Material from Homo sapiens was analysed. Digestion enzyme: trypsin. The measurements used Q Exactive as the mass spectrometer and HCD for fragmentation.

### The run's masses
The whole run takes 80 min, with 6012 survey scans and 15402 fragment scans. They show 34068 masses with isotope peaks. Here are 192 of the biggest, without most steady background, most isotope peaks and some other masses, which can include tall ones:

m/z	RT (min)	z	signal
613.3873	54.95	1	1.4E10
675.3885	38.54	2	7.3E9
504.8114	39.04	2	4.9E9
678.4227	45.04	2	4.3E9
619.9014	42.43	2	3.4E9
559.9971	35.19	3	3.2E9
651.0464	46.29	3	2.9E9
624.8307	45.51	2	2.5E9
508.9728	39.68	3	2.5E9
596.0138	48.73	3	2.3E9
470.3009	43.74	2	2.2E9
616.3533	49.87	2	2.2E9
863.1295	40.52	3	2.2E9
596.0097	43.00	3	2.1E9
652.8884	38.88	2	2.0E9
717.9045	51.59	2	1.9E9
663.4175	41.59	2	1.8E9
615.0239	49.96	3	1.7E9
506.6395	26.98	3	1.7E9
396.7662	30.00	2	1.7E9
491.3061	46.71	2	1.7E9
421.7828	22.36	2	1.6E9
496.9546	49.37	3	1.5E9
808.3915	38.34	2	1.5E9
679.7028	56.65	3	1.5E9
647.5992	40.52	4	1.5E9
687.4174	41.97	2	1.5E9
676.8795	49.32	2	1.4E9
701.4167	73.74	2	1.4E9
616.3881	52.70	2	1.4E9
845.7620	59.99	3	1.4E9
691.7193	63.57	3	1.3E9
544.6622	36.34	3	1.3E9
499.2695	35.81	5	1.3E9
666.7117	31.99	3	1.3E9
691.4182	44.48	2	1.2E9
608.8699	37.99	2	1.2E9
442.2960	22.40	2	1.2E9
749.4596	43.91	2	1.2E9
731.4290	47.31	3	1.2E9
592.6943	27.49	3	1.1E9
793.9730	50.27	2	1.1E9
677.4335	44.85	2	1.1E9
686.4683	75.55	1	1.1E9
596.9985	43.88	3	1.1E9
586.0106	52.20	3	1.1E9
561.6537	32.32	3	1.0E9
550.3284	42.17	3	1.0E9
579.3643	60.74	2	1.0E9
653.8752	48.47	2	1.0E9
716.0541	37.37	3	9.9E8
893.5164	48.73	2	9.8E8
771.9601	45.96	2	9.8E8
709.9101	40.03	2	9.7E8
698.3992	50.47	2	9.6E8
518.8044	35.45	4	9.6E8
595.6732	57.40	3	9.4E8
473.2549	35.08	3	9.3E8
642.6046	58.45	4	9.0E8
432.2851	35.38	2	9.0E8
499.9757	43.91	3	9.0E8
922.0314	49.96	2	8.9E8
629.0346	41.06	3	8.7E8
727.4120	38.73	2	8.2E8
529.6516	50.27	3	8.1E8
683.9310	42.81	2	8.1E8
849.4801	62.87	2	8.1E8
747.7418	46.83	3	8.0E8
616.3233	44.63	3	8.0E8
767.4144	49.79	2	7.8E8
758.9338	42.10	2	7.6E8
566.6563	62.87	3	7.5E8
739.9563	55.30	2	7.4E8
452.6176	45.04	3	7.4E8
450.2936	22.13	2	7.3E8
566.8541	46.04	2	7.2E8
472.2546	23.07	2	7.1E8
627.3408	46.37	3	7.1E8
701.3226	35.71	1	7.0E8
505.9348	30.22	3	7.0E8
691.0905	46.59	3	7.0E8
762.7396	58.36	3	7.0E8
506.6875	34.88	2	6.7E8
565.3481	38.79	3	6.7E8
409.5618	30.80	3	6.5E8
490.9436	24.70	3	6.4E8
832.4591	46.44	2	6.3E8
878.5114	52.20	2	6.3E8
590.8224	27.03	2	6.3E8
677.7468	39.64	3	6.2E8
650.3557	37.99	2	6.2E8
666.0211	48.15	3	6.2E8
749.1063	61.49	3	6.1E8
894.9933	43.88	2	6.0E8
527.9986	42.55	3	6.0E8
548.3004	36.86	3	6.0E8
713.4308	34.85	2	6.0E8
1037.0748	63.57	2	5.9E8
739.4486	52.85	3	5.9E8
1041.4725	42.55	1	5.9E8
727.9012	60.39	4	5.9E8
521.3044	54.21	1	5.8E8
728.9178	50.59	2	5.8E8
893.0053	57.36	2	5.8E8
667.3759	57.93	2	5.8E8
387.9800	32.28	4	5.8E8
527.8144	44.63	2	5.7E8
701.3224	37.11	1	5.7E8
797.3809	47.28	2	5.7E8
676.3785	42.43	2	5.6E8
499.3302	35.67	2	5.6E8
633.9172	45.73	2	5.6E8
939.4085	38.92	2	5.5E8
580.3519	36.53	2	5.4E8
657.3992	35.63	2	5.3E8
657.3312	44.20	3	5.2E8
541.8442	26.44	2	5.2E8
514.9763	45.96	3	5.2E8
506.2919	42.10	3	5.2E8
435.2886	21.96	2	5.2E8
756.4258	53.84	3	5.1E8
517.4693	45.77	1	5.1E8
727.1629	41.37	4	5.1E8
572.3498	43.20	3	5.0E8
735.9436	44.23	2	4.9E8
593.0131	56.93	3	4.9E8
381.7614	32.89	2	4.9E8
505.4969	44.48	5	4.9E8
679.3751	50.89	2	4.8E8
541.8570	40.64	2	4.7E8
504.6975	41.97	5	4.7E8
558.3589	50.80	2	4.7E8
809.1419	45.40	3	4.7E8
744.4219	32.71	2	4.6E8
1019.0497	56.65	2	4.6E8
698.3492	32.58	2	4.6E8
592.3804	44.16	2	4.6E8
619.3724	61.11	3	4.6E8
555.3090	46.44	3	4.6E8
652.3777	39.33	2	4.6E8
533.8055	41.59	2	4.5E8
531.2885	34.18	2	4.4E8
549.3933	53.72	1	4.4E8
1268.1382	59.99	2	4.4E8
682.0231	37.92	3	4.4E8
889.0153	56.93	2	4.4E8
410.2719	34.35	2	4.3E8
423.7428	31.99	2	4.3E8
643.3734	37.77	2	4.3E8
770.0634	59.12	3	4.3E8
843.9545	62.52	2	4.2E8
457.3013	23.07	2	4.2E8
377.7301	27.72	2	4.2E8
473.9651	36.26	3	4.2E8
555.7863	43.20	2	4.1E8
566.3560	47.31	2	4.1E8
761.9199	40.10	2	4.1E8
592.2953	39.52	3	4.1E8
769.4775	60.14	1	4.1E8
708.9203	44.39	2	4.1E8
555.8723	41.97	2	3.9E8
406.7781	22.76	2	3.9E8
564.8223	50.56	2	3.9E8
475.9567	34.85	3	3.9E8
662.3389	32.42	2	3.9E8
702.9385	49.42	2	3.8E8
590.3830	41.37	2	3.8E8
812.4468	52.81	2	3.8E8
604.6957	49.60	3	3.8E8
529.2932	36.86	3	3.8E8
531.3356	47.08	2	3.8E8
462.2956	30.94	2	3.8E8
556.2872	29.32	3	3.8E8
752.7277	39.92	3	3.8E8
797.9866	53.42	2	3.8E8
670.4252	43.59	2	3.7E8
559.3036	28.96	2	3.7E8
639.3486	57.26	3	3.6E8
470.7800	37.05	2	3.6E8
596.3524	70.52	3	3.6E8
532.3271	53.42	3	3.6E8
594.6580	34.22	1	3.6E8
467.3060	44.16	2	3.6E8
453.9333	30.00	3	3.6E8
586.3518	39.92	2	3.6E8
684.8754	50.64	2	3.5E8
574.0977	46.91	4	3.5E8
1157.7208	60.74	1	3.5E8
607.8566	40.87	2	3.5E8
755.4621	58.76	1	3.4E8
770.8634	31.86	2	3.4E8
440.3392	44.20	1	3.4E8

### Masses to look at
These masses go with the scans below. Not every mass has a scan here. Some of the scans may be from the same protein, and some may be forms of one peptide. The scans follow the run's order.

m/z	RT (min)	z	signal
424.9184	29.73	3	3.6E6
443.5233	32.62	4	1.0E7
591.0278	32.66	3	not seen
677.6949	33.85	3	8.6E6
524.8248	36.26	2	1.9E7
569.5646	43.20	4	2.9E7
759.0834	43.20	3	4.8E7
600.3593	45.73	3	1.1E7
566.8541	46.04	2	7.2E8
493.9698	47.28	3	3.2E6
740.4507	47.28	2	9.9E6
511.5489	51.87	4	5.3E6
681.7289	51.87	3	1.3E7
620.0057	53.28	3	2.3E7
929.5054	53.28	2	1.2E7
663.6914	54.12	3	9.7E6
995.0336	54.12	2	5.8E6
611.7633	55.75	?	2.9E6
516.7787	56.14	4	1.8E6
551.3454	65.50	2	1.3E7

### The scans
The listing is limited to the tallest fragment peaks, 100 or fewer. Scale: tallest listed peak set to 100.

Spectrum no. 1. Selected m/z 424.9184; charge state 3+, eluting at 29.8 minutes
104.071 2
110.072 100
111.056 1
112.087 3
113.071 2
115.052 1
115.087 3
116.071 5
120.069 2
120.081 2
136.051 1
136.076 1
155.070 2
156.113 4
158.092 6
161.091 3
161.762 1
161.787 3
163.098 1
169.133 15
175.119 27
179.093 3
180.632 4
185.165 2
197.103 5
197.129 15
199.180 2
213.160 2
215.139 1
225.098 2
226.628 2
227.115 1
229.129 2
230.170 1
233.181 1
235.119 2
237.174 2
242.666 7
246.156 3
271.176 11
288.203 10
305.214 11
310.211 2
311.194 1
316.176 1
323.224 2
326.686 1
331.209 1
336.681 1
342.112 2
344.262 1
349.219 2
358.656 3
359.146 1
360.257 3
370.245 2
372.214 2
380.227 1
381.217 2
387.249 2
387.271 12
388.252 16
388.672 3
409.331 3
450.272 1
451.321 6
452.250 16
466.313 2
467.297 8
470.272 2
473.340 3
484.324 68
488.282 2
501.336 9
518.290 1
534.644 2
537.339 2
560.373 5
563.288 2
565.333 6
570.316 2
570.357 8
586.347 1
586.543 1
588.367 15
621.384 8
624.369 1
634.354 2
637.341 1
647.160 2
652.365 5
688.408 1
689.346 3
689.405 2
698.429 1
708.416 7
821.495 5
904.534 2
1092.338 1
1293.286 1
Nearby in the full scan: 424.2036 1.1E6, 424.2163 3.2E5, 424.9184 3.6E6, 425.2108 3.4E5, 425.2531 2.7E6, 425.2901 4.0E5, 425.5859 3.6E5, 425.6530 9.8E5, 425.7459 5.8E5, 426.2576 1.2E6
Candidate: [TMTpro]-M[Oxidation]LSHPVIR (confident, 99%)
From: E3 ubiquitin-protein ligase HUWE1 (HUWE1, Q7Z6Z7)
Fragment ions:
110.072: immonium H
112.087: immonium R-17
158.092: y1-17
169.133: internal PV-28
175.119: y1
185.165: internal VI-28
197.103: internal SH-28
197.129: internal PV
213.160: internal VI
225.098: internal SH
235.119: internal HP
242.666: y4^2
271.176: y2-17
288.203: y2
305.214: intact tag
310.211: internal PVI
311.194: y5^2
370.245: y3-17
387.271: y3
452.250: b1
466.313: y4-18
467.297: y4-17
484.324: y4
501.336: b2-64
537.339: a2
565.333: b2
588.367: b3-64
621.384: y5
624.369: a3
634.354: b3-18
652.365: b3
708.416: y6
821.495: y7

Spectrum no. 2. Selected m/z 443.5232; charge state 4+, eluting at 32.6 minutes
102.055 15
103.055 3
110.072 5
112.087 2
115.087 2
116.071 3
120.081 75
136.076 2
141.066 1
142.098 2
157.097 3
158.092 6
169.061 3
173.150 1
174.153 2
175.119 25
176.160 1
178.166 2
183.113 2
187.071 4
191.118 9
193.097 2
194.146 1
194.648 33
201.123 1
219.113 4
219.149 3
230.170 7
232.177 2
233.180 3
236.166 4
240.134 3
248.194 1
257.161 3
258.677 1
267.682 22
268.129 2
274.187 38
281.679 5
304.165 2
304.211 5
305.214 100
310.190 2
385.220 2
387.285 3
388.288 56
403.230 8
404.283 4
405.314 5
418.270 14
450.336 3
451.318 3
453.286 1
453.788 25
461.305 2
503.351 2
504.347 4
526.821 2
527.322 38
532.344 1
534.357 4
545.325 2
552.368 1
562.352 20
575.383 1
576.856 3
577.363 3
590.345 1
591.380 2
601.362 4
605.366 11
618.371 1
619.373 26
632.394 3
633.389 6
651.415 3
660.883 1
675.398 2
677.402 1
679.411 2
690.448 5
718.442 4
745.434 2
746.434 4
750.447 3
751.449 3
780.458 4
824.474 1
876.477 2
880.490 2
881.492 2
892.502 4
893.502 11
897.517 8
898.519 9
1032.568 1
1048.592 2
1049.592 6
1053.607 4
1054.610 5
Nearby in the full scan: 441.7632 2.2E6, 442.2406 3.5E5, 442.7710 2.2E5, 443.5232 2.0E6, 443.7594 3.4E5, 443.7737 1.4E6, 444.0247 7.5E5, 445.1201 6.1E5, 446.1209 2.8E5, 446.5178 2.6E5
Candidate: K[TMTpro]EGVFAK[TMTpro]EVR (confident, 98%)
From: Fatty acid synthase (FASN, P49327)
Fragment ions:
102.055: immonium E
112.087: immonium R-17
120.081: immonium F
157.097: internal GV
158.092: y1-17
169.061: internal EG-18
175.119: y1
187.071: internal EG
191.118: internal FA-28
219.113: internal FA
257.161: y2-17
274.187: y2
281.679: b2^2
304.165: internal GVF
305.214: intact tag
310.190: b3^2
385.220: y3-18
403.230: y3
405.314: a1
418.270: y4^2
453.788: y5^2
504.347: internal AK[TMTpro]
527.322: y6^2
534.357: a2
545.325: b2-17
562.352: b2
576.856: y7^2
577.363: y7^2 M+1
591.380: a3
601.362: b3-18
605.366: y8^2
619.373: b3
633.389: internal AK[TMTpro]E
651.415: internal FAK[TMTpro]
660.883: y9-18^2
690.448: a4
718.442: b4
780.458: internal FAK[TMTpro]E

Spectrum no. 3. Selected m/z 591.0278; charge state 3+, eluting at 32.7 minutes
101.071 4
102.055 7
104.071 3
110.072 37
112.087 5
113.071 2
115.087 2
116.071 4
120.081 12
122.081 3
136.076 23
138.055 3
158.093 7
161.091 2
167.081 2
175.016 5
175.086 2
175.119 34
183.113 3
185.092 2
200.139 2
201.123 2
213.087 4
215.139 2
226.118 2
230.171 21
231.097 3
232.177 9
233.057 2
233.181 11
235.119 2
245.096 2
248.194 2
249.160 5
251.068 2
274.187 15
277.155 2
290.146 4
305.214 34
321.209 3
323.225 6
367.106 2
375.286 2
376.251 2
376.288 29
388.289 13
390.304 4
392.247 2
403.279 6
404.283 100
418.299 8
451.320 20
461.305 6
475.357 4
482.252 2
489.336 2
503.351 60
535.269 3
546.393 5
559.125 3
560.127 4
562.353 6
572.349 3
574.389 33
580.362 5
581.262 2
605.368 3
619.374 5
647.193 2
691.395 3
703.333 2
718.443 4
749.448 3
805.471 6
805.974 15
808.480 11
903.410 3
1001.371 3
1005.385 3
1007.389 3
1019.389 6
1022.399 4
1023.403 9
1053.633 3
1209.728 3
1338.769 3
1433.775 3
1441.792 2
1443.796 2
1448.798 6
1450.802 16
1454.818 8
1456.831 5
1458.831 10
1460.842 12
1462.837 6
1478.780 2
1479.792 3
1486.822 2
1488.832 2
Same neutral mass as scan 2, in a different charge state and at about the same time. Shared peaks include that scan's b2, b3, b4, y1, y2 and y8^2.
Candidate: K[TMTpro]EGVFAK[TMTpro]EVR (tentative, 60%); or another sequence or form (tentative, 40%)
From: Fatty acid synthase (FASN, P49327), if the peptide is right
Fragment ions:
102.055: immonium E
112.087: immonium R-17
120.081: immonium F
158.093: y1-17
175.119: y1
274.187: y2
305.214: intact tag
562.353: b2
605.368: y8^2
619.374: b3
718.443: b4
749.448: b8^2
1053.633: y6
1209.728: y8
1338.769: y9

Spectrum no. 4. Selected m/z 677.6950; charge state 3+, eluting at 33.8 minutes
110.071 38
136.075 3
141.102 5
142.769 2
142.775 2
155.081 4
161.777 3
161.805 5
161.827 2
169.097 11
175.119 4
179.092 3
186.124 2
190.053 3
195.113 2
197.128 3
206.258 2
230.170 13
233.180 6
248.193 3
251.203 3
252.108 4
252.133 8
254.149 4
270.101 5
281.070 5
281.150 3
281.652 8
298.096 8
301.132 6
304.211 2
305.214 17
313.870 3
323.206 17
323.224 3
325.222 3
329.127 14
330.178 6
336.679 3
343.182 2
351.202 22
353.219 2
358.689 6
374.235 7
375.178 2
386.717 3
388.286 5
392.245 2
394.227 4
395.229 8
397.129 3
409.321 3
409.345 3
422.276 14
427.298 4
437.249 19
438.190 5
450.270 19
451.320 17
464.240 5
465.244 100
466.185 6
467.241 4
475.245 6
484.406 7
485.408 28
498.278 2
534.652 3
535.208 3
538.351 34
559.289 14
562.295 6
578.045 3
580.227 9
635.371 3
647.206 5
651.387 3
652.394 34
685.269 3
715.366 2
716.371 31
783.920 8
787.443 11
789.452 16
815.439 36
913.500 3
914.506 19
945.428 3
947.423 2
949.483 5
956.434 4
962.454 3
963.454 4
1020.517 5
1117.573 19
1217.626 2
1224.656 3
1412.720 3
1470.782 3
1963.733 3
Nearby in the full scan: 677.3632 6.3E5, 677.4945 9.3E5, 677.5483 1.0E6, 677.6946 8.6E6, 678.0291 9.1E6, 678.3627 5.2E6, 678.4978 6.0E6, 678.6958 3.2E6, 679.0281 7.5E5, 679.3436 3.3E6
Candidate: [TMTpro]-C[Carbamidomethyl]PPGVVPAC[Carbamidomethyl]HNSK[TMTpro] (confident, 99%)
From: Fatty acid synthase (FASN, P49327)
Fragment ions:
110.071: immonium H
141.102: internal PA-28
155.081: internal PG
169.097: internal PA
195.113: internal PP
197.128: internal VP
252.108: internal HN
252.133: internal PPG
254.149: internal PGV
270.101: internal C[Carbamidomethyl]H-28
298.096: internal C[Carbamidomethyl]H
305.214: intact tag
329.127: internal PAC[Carbamidomethyl]
351.202: internal PPGV
353.219: internal PGVV
386.717: y4-17^2
395.229: y4^2
437.249: a1
450.270: internal PPGVV
451.320: y1
465.244: b1
466.185: internal PAC[Carbamidomethyl]H
475.245: y5^2
538.351: y2
559.289: y7^2
562.295: b2
580.227: internal PAC[Carbamidomethyl]HN
635.371: y3-17
652.394: y3
716.371: b4
783.920: y12^2
787.443: a5
789.452: y4
815.439: b5
914.506: b6
949.483: y5
1020.517: y6
1117.573: y7

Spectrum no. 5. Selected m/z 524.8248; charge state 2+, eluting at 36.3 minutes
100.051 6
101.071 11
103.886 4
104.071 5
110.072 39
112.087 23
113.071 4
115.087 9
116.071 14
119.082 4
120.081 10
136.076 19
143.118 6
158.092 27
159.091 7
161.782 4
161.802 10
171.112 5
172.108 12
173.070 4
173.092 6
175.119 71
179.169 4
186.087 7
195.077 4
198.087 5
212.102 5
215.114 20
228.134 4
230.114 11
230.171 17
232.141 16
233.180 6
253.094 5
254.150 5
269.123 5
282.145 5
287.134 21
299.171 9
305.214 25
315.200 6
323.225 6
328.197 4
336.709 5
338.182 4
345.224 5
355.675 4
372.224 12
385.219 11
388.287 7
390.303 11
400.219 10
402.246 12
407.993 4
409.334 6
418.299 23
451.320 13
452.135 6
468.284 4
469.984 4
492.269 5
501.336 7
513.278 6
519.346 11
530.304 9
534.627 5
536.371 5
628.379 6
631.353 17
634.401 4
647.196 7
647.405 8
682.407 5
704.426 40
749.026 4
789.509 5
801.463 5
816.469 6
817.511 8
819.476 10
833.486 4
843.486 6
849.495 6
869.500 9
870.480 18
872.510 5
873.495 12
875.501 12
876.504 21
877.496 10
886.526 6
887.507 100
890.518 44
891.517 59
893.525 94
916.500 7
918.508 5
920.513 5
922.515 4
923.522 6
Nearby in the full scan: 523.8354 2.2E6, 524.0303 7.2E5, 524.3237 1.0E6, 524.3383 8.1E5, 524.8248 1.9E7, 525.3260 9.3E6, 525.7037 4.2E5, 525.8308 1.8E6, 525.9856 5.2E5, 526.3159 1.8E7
Candidate: [TMTpro]-LTQGIGR (confident, 99%)
From: E3 ubiquitin-protein ligase HUWE1 (HUWE1, Q7Z6Z7)
Fragment ions:
101.071: immonium Q
112.087: immonium R-17
158.092: y1-17
175.119: y1
215.114: y2-17
228.134: internal GIG
232.141: y2
269.123: internal TQG-18
287.134: internal TQG
299.171: internal QGI
305.214: intact tag
328.197: y3-17
345.224: y3
385.219: y4-17
390.303: a1
400.219: internal TQGI
402.246: y4
418.299: b1
501.336: b2-18
513.278: y5-17
519.346: b2
530.304: y5
631.353: y6
647.405: b3
704.426: b4
817.511: b5

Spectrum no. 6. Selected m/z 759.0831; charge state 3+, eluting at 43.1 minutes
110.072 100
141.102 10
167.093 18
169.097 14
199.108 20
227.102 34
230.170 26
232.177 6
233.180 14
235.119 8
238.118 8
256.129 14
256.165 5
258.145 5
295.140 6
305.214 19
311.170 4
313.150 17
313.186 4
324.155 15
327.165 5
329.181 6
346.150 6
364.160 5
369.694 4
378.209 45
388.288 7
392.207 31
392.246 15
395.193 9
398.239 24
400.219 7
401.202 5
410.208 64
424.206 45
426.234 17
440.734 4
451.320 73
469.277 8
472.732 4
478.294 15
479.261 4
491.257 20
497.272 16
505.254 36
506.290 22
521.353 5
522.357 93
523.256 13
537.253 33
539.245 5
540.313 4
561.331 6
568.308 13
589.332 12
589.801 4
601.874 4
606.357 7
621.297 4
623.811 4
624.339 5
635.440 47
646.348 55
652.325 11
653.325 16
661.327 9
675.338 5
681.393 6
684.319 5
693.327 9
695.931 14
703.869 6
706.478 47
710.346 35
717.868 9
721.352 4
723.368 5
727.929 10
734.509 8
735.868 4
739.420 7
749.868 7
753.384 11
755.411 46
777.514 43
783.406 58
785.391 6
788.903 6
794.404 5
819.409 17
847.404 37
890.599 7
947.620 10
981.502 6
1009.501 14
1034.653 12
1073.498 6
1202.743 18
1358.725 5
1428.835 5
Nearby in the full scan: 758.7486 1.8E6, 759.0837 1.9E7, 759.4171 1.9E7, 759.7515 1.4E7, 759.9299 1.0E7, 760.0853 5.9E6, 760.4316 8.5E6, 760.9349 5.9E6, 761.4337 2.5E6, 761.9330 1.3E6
Candidate: [TMTpro]-SNM[Oxidation]GHPEPASGLAALAK[TMTpro] (confident, 99%)
From: Fatty acid synthase (FASN, P49327)
Fragment ions:
110.072: immonium H
141.102: internal PA-28
169.097: internal PA
199.108: internal PE-28
227.102: internal PE
235.119: internal HP
238.118: internal PAS-18
256.129: internal PAS
256.165: internal LAA
258.145: internal SGL
305.214: intact tag
313.150: internal PASG
313.186: internal GLAA
324.155: internal PEP
329.181: internal ASGL
346.150: internal HPE-18
364.160: internal HPE
392.246: b1
395.193: internal PEPA
424.206: b5^2
426.234: internal PASGL
451.320: y1
472.732: b6^2
478.294: a2
497.272: internal PASGLA
506.290: b2
522.357: y2
537.253: b7^2
539.245: internal PEPASG
601.874: y10^2
621.297: b9^2
635.440: y3
646.348: b4-64
653.325: b3
684.319: b11-18^2
693.327: b11^2
706.478: y4
710.346: b4
749.868: b12^2
777.514: y5
783.406: b5-64
785.391: b13^2
819.409: a5
847.404: b5
890.599: y6
947.620: y7
1009.501: b7-64
1034.653: y8
1073.498: b7
1202.743: y10
1428.835: y12

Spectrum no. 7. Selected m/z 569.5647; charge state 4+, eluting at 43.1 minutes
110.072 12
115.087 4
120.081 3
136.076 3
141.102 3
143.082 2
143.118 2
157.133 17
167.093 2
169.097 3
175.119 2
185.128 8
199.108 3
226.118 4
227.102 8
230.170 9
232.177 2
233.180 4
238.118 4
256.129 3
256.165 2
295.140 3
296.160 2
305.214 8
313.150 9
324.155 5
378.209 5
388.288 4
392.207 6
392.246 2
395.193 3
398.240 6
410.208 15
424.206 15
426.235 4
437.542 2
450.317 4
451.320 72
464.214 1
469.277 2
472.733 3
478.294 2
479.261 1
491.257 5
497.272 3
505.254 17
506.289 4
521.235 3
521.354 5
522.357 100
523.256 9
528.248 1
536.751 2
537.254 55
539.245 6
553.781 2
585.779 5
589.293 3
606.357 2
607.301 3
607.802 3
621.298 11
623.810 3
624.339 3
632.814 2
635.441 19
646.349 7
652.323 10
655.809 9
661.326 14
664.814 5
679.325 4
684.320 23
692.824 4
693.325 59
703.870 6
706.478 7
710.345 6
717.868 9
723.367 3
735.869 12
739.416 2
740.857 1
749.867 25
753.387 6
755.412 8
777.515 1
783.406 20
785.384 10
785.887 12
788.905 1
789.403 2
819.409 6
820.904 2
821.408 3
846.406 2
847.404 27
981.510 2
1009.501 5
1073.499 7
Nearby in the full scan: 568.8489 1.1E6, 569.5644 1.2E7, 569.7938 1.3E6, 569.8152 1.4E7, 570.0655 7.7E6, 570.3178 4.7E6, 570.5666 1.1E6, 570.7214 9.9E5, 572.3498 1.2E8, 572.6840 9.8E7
The same neutral mass as scan 6, in a different charge state and at about the same time. Recurring here: scan 6's b11^2, b12^2, b13^2, y1, y2, y3, y4 and y5.
Candidate: [TMTpro]-SNM[Oxidation]GHPEPASGLAALAK[TMTpro] (confident, 99%)
From: Fatty acid synthase (FASN, P49327)
Fragment ions:
110.072: immonium H
115.087: internal AA-28
141.102: internal PA-28
143.082: internal AA
157.133: internal LA-28
169.097: internal PA
185.128: internal LA
199.108: internal PE-28
227.102: internal PE
238.118: internal PAS-18
256.129: internal PAS
256.165: internal LAA
305.214: intact tag
313.150: internal PASG
324.155: internal PEP
392.246: b1
395.193: internal PEPA
424.206: b5^2
426.235: internal PASGL
451.320: y1
464.214: b6-17^2
472.733: b6^2
478.294: a2
497.272: internal PASGLA
506.289: b2
522.357: y2
528.248: b7-18^2
537.254: b7^2
539.245: internal PEPASG
585.779: b8^2
621.298: b9^2
635.441: y3
646.349: b4-64
655.809: b10-18^2
664.814: b10^2
684.320: b11-18^2
693.325: b11^2
706.478: y4
710.345: b4
740.857: b12-18^2
749.867: b12^2
777.515: y5
783.406: b5-64
785.384: b13^2
785.887: b13^2 M+1
819.409: a5
820.904: b14^2
821.408: b14^2 M+1
847.404: b5
1009.501: b7-64
1073.499: b7

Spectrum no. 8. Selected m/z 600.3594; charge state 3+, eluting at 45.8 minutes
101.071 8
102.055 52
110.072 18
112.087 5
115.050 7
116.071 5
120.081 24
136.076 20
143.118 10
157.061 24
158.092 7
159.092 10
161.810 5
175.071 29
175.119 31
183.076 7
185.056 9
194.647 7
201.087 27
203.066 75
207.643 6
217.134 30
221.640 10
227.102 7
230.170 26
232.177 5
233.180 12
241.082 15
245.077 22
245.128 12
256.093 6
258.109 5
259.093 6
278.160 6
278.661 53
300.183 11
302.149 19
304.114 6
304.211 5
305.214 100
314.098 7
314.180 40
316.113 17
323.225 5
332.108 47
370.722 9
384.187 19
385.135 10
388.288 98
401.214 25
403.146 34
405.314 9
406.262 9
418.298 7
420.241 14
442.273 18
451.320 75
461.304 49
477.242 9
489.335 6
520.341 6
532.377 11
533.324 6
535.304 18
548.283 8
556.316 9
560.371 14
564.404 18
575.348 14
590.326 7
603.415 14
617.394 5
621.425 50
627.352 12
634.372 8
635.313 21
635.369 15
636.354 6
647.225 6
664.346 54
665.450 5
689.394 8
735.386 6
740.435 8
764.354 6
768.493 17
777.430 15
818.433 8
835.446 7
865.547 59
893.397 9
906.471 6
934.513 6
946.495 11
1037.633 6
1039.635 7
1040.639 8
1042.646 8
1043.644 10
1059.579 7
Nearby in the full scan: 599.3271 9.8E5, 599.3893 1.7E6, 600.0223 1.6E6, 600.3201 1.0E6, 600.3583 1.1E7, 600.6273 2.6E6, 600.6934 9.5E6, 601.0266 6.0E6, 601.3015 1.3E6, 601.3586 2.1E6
Candidate: SDEAVK[TMTpro]PFGLK[TMTpro] (confident, 99%)
From: Fatty acid synthase (FASN, P49327)
Fragment ions:
102.055: immonium E
120.081: immonium F
175.071: a2
185.056: b2-18
203.066: b2
302.149: internal PFG
304.114: a3
305.214: intact tag
314.098: b3-18
316.113: internal DEA
332.108: b3
385.135: b4-18
403.146: b4
451.320: y1
564.404: y2
603.415: y3-18
621.425: y3
768.493: y4
865.547: y5
934.513: b6

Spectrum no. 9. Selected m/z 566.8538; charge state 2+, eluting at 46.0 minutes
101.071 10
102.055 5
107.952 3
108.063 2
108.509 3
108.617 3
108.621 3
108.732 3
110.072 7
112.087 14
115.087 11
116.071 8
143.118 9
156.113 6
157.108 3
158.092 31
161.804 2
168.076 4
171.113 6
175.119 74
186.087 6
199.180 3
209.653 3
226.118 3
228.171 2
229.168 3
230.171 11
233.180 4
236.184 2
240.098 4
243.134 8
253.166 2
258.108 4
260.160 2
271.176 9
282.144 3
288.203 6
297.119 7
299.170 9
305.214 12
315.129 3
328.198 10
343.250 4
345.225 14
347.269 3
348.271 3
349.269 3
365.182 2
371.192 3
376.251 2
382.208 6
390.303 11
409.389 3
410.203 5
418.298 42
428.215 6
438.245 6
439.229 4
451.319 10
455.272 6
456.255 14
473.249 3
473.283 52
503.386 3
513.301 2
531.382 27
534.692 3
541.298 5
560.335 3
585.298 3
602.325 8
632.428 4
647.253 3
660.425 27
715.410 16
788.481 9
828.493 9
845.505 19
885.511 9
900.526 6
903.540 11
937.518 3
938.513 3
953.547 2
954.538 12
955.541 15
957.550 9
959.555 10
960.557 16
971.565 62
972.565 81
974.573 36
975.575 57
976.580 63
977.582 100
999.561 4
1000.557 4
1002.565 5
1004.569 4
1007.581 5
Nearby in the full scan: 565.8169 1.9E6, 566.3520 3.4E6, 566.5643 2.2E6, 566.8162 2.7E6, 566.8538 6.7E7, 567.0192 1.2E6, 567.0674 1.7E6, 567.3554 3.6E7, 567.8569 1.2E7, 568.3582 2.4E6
Candidate: [TMTpro]-LLEQGLR (leaning, 80%); or [TMTpro]-LLEQGIR (doubtful, 15%)
These differ only by I and L, which have the same mass.
From: Fatty acid synthase (FASN, P49327) (or a close relative)
Fragment ions (top candidate):
101.071: immonium Q
102.055: immonium E
112.087: immonium R-17
157.108: y1-18
158.092: y1-17
175.119: y1
271.176: y2-17
288.203: y2
297.119: internal EQG-18
299.170: internal QGL
305.214: intact tag
315.129: internal EQG
328.198: y3-17
345.225: y3
371.192: internal LEQ
390.303: a1
418.298: b1
428.215: internal LEQG
455.272: y4-18
456.255: y4-17
473.283: y4
503.386: a2
531.382: b2
585.298: y5-17
602.325: y5
632.428: a3
660.425: b3
715.410: y6
788.481: b4
845.505: b5

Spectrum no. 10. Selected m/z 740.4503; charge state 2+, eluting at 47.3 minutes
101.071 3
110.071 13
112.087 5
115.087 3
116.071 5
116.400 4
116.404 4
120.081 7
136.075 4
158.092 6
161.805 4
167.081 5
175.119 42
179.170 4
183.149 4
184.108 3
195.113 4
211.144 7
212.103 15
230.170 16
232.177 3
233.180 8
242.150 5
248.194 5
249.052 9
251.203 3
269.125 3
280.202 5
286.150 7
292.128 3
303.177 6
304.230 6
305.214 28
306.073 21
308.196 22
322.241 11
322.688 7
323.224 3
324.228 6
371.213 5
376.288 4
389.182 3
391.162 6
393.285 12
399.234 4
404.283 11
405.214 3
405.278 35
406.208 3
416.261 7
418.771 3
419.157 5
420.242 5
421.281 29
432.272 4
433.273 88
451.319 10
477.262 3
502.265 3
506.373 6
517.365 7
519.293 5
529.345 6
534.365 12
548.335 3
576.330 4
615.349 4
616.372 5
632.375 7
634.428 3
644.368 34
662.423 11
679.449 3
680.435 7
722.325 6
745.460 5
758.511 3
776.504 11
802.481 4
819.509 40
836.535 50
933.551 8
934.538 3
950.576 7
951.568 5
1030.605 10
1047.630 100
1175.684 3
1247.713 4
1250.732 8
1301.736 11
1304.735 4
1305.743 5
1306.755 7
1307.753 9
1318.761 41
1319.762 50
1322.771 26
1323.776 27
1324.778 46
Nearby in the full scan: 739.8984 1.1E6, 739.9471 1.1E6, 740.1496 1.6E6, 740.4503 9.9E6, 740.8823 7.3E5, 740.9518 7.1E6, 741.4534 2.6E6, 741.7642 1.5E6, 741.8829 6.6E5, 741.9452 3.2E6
Candidate: [TMTpro]-QPNPPLILQR (confident, 99%)
From: E3 ubiquitin-protein ligase HUWE1 (HUWE1, Q7Z6Z7)
Fragment ions:
101.071: immonium Q
112.087: immonium R-17
158.092: y1-17
175.119: y1
286.150: y2-17
303.177: y2
305.214: intact tag
308.196: internal PPL
324.228: internal PLI
399.234: y3-17
405.278: a1
406.208: internal PNPP
416.261: y3
418.771: y7^2
421.281: internal PPLI
433.273: b1
519.293: internal PNPPL
529.345: y4
534.365: internal PPLIL
616.372: a3
632.375: internal PNPPLI
644.368: b3
662.423: internal PPLILQ
819.509: y7-17
836.535: y7
933.551: b6-18
934.538: b6-17
950.576: y8
1030.605: y9-17
1047.630: y9

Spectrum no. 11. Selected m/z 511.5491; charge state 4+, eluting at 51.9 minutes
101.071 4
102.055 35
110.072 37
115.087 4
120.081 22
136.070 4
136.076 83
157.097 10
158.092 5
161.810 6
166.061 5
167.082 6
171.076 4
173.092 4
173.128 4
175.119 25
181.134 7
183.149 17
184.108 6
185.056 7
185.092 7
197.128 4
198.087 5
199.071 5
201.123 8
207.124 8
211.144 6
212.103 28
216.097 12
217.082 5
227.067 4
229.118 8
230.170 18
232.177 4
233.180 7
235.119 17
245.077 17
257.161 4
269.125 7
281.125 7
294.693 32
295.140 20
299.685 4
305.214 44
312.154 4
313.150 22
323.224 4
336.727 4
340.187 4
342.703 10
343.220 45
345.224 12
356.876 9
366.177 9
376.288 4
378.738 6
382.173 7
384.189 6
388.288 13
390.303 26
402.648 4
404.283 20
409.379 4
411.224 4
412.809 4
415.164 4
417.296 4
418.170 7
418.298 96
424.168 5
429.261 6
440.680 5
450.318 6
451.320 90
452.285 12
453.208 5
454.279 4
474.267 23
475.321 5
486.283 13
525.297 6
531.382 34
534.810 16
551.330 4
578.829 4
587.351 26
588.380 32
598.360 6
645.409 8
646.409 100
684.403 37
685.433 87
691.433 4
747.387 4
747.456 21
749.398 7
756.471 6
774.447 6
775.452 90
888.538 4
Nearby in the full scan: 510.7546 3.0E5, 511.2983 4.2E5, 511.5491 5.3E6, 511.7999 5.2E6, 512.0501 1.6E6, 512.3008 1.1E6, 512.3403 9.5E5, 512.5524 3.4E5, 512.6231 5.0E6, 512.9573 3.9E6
Candidate: [TMTpro]-LLDELSPNTAPHK[TMTpro] (confident, 99%)
From: Ferrochelatase, mitochondrial (FECH, P22830)
Fragment ions:
102.055: immonium E
110.072: immonium H
157.097: internal SP-28
167.082: internal SP-18
173.092: internal TA
173.128: internal LS-28
184.108: internal PN-28
185.092: internal SP
198.087: internal NT-18
201.123: internal LS
207.124: internal PH-28
212.103: internal PN
216.097: internal NT
217.082: internal DE-28
227.067: internal DE-18
229.118: internal LD
235.119: internal PH
245.077: internal DE
294.693: y2^2
295.140: internal PNT-18
305.214: intact tag
313.150: internal PNT
343.220: y3^2
356.876: y7^3
378.738: y4^2
384.189: internal PNTA
390.303: a1
418.298: b1
429.261: y5^2
451.320: y1
486.283: y6^2
531.382: b2
534.810: y7^2
588.380: y2
646.409: b3
685.433: y3
747.456: a4
756.471: y4
775.452: b4
888.538: b5

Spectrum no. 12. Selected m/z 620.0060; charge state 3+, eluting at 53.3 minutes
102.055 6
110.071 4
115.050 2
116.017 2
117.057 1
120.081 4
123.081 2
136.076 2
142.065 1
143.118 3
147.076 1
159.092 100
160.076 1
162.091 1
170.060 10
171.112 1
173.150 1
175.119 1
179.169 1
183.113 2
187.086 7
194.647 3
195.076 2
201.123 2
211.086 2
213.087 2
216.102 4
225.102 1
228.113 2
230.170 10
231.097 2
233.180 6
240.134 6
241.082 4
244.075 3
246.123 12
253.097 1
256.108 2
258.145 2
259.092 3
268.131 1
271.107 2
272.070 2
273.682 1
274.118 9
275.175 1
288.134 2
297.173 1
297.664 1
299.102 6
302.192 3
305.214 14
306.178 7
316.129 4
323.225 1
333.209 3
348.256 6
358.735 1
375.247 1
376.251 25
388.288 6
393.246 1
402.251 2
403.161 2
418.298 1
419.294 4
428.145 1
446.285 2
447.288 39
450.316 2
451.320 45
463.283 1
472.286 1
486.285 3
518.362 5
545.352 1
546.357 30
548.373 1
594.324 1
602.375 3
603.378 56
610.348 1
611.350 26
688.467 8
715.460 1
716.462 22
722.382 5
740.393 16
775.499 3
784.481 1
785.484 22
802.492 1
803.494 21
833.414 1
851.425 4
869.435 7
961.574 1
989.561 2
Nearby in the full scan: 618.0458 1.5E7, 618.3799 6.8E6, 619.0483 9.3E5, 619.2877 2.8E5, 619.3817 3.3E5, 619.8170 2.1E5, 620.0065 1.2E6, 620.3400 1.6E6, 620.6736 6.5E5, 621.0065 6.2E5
Candidate: [TMTpro]-AAVGLSWEEC[Carbamidomethyl]K[TMTpro] (confident, 99%)
From: Fatty acid synthase (FASN, P49327)
Fragment ions:
102.055: immonium E
143.118: internal AV-28
159.092: immonium W
171.112: internal AV
183.113: internal LS-18
201.123: internal LS
231.097: internal EE-28
240.134: internal GLS-18
241.082: internal EE-18
246.123: internal SW-28
256.108: internal SW-18
258.145: internal GLS
259.092: internal EE
274.118: internal SW
288.134: internal WE-28
297.664: y2-17^2
305.214: intact tag
306.178: y2^2
316.129: internal WE
348.256: a1
376.251: b1
403.161: internal SWE
419.294: a2
447.288: b2
451.320: y1
518.362: a3
546.357: b3
594.324: y2-17
603.378: b4
611.350: y2
688.467: a5
716.462: b5
722.382: y3-18
740.393: y3
775.499: a6
785.484: b6-18
803.494: b6
851.425: y4-18
869.435: y4

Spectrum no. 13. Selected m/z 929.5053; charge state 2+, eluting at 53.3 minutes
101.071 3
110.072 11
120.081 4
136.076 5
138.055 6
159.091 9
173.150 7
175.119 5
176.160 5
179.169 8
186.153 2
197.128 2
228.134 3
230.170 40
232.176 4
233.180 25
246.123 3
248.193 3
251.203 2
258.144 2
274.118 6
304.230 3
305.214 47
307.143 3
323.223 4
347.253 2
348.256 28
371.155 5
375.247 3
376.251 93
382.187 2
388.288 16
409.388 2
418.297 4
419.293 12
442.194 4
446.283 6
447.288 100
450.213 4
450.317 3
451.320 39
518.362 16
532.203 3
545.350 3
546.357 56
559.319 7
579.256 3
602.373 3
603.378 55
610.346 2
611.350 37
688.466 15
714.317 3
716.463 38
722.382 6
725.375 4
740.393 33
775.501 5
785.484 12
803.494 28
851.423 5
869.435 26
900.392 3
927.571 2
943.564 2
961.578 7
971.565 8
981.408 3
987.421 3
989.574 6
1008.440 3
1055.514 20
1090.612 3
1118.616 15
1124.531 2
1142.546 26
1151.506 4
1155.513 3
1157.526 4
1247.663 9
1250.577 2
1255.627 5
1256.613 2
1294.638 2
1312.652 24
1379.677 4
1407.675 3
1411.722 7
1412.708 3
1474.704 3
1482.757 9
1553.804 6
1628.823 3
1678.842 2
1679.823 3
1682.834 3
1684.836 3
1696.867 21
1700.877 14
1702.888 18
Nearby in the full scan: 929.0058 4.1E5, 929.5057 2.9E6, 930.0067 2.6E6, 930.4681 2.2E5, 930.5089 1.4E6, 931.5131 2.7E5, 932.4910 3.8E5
Same neutral mass as scan 12, in a different charge state and at about the same time. Recurring here: scan 12's b3, b4, b5, b6, y1, y2, y3 and y4.
Candidate: [TMTpro]-AAVGLSWEEC[Carbamidomethyl]K[TMTpro] (confident, 99%)
From: Fatty acid synthase (FASN, P49327)
Fragment ions:
159.091: immonium W
228.134: internal AVG
246.123: internal SW-28
258.144: internal GLS
274.118: internal SW
305.214: intact tag
348.256: a1
376.251: b1
419.293: a2
447.288: b2
451.320: y1
518.362: a3
532.203: internal SWEE
546.357: b3
603.378: b4
611.350: y2
688.466: a5
716.463: b5
722.382: y3-18
740.393: y3
775.501: a6
785.484: b6-18
803.494: b6
851.423: y4-18
869.435: y4
961.578: a7
971.565: b7-18
989.574: b7
1055.514: y5
1118.616: b8
1124.531: y6-18
1142.546: y6
1247.663: b9
1255.627: y7
1294.638: y8-18
1312.652: y8
1411.722: y9
1482.757: y10

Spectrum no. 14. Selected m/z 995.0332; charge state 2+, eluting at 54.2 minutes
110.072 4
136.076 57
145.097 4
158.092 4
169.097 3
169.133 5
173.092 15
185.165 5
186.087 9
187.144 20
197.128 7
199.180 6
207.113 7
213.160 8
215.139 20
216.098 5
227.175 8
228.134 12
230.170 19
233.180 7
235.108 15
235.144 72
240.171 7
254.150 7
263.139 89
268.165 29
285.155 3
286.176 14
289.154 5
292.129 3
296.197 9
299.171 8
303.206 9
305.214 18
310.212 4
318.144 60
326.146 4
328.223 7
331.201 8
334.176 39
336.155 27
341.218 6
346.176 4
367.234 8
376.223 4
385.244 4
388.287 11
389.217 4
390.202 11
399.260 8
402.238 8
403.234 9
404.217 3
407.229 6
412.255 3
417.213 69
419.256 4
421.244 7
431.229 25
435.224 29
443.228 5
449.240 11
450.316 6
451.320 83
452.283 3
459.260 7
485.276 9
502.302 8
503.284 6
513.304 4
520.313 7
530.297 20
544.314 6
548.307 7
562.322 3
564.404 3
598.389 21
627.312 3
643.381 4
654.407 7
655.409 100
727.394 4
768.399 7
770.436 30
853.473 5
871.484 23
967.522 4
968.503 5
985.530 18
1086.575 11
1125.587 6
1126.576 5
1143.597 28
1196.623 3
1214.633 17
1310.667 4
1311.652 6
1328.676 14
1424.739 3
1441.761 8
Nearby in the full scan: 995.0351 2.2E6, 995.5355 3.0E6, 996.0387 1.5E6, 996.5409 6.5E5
Candidate: VYATILNAGTNTDGFK[TMTpro] (confident, 99%)
From: Fatty acid synthase (FASN, P49327)
Fragment ions:
136.076: immonium Y
145.097: internal AT-28
158.092: internal NA-28
173.092: internal AT
186.087: internal NA
187.144: internal TI-28
197.128: internal TI-18
199.180: internal IL-28
207.113: internal YA-28
215.139: internal TI
216.098: internal TN
227.175: internal IL
228.134: internal LN
235.108: internal YA
235.144: a2
263.139: b2
268.165: internal ATI-18
286.176: internal ATI
299.171: internal LNA
305.214: intact tag
310.212: internal TIL-18
318.144: internal YAT-18
328.223: internal TIL
334.176: b3
336.155: internal YAT
341.218: internal ILN
399.260: internal ATIL
407.229: a4
412.255: internal ILNA
417.213: b4-18
435.224: b4
449.240: internal YATI
451.320: y1
520.313: a5
530.297: b5-18
548.307: b5
598.389: y2
643.381: b6-18
655.409: y3
770.436: y4
853.473: y5-18
871.484: y5
967.522: y6-18
968.503: y6-17
985.530: y6
1086.575: y7
1125.587: y8-18
1126.576: y8-17
1143.597: y8
1196.623: y9-18
1214.633: y9
1310.667: y10-18
1311.652: y10-17
1328.676: y10
1424.739: y11-17
1441.761: y11

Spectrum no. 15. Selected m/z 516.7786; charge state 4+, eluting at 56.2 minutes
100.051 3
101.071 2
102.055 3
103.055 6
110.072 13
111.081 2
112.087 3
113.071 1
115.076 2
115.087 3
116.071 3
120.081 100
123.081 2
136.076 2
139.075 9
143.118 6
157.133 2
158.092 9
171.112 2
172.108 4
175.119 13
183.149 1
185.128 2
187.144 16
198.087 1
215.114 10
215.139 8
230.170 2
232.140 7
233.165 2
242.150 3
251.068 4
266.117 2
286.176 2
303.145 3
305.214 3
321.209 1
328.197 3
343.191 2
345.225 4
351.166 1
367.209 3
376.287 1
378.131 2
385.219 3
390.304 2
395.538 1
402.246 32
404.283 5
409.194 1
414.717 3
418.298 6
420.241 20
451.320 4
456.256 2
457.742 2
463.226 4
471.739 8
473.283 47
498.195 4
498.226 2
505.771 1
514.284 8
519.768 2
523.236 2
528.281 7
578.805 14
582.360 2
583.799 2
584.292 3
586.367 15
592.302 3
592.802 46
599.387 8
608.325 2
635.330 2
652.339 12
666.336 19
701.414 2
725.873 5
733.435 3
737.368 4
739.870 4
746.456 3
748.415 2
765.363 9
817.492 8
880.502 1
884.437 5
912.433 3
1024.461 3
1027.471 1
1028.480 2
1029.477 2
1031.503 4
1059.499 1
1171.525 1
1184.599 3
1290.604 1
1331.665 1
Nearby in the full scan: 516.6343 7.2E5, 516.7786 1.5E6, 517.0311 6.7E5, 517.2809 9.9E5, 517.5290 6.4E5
Candidate: [TMTpro]-DHRDNLEFFLAGIGR (confident, 99%)
From: Fatty acid synthase (FASN, P49327)
Fragment ions:
102.055: immonium E
110.072: immonium H
112.087: immonium R-17
120.081: immonium F
143.118: internal GI-28
157.133: internal LA-28
158.092: y1-17
171.112: internal GI
175.119: y1
185.128: internal LA
215.114: y2-17
232.140: y2
242.150: internal LAG
305.214: intact tag
328.197: y3-17
345.225: y3
385.219: y4-17
395.538: b7^3
402.246: y4
409.194: internal HRD
414.717: b4^2
420.241: b1
456.256: y5-17
463.226: b5-17^2
471.739: b5^2
473.283: y5
519.768: b6-17^2
523.236: internal HRDN
528.281: b6^2
583.799: b7-18^2
584.292: b7-17^2
586.367: y6
592.802: b7^2
666.336: b8^2
733.435: y7
739.870: b9^2
880.502: y8
1184.599: b7
1331.665: b8

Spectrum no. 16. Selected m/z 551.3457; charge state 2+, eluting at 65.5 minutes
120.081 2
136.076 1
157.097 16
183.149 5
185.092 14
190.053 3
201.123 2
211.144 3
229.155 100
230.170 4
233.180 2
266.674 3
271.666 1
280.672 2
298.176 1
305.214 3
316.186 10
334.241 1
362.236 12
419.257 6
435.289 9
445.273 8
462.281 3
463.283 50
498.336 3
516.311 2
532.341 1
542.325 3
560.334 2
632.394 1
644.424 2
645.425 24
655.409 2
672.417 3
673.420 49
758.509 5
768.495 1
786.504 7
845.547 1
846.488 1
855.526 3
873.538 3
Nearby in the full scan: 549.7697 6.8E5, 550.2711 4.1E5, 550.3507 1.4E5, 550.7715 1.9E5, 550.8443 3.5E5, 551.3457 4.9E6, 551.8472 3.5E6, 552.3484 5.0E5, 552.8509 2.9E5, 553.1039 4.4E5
Candidate: [TMTpro]-GTPLISPL (confident, 99%)
From: Fatty acid synthase (FASN, P49327)
Fragment ions:
157.097: internal SP-28
185.092: internal SP
201.123: internal IS
211.144: y2-18
229.155: y2
298.176: y3-18
305.214: intact tag
316.186: y3
334.241: a1
362.236: b1
435.289: a2
445.273: b2-18
463.283: b2
532.341: a3
542.325: b3-18
560.334: b3
645.425: a4
655.409: b4-18
673.420: b4
758.509: a5
768.495: b5-18
786.504: b5
855.526: b6-18
873.538: b6

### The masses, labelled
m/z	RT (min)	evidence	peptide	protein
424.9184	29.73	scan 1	[TMTpro]-M[Oxidation]LSHPVIR	HUWE1
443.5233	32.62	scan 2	K[TMTpro]EGVFAK[TMTpro]EVR	FASN
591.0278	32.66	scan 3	K[TMTpro]EGVFAK[TMTpro]EVR (uncertain)	FASN, if the peptide is right
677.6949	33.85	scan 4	[TMTpro]-C[Carbamidomethyl]PPGVVPAC[Carbamidomethyl]HNSK[TMTpro]	FASN
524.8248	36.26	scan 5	[TMTpro]-LTQGIGR	HUWE1
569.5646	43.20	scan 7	[TMTpro]-SNM[Oxidation]GHPEPASGLAALAK[TMTpro]	FASN
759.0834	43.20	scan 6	[TMTpro]-SNM[Oxidation]GHPEPASGLAALAK[TMTpro]	FASN
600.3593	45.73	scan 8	SDEAVK[TMTpro]PFGLK[TMTpro]	FASN
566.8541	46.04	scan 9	[TMTpro]-LLEQGLR (I or L uncertain)	FASN (or a close relative)
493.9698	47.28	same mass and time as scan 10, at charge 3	[TMTpro]-QPNPPLILQR	HUWE1
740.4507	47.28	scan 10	[TMTpro]-QPNPPLILQR	HUWE1
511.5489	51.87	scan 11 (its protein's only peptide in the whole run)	[TMTpro]-LLDELSPNTAPHK[TMTpro]	FECH (rests on one peptide)
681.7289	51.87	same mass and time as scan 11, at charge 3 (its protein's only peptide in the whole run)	[TMTpro]-LLDELSPNTAPHK[TMTpro]	FECH (rests on one peptide)
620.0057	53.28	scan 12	[TMTpro]-AAVGLSWEEC[Carbamidomethyl]K[TMTpro]	FASN
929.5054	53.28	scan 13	[TMTpro]-AAVGLSWEEC[Carbamidomethyl]K[TMTpro]	FASN
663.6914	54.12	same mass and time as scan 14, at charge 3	VYATILNAGTNTDGFK[TMTpro]	FASN
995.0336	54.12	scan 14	VYATILNAGTNTDGFK[TMTpro]	FASN
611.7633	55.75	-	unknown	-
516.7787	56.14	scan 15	[TMTpro]-DHRDNLEFFLAGIGR	FASN
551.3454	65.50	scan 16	[TMTpro]-GTPLISPL	FASN

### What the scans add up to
- Scans 1, 5 and 10: 3 peptides of E3 ubiquitin-protein ligase HUWE1 (HUWE1, Q7Z6Z7). These scans cover residues 2539-2545, 2570-2579 and 3437-3444 of its 4374 residues.
- Scans 2, 4, 6, 7, 8, 9, 12, 13, 14, 15 and 16: 9 peptides of Fatty acid synthase (FASN, P49327). These scans cover residues 242-257, 327-343, 437-443, 523-533, 621-631, 634-646, 667-676, 788-802 and 826-833 of its 2511 residues. 1 of the peptides could also come from a close relative. Scan 3 may belong here too.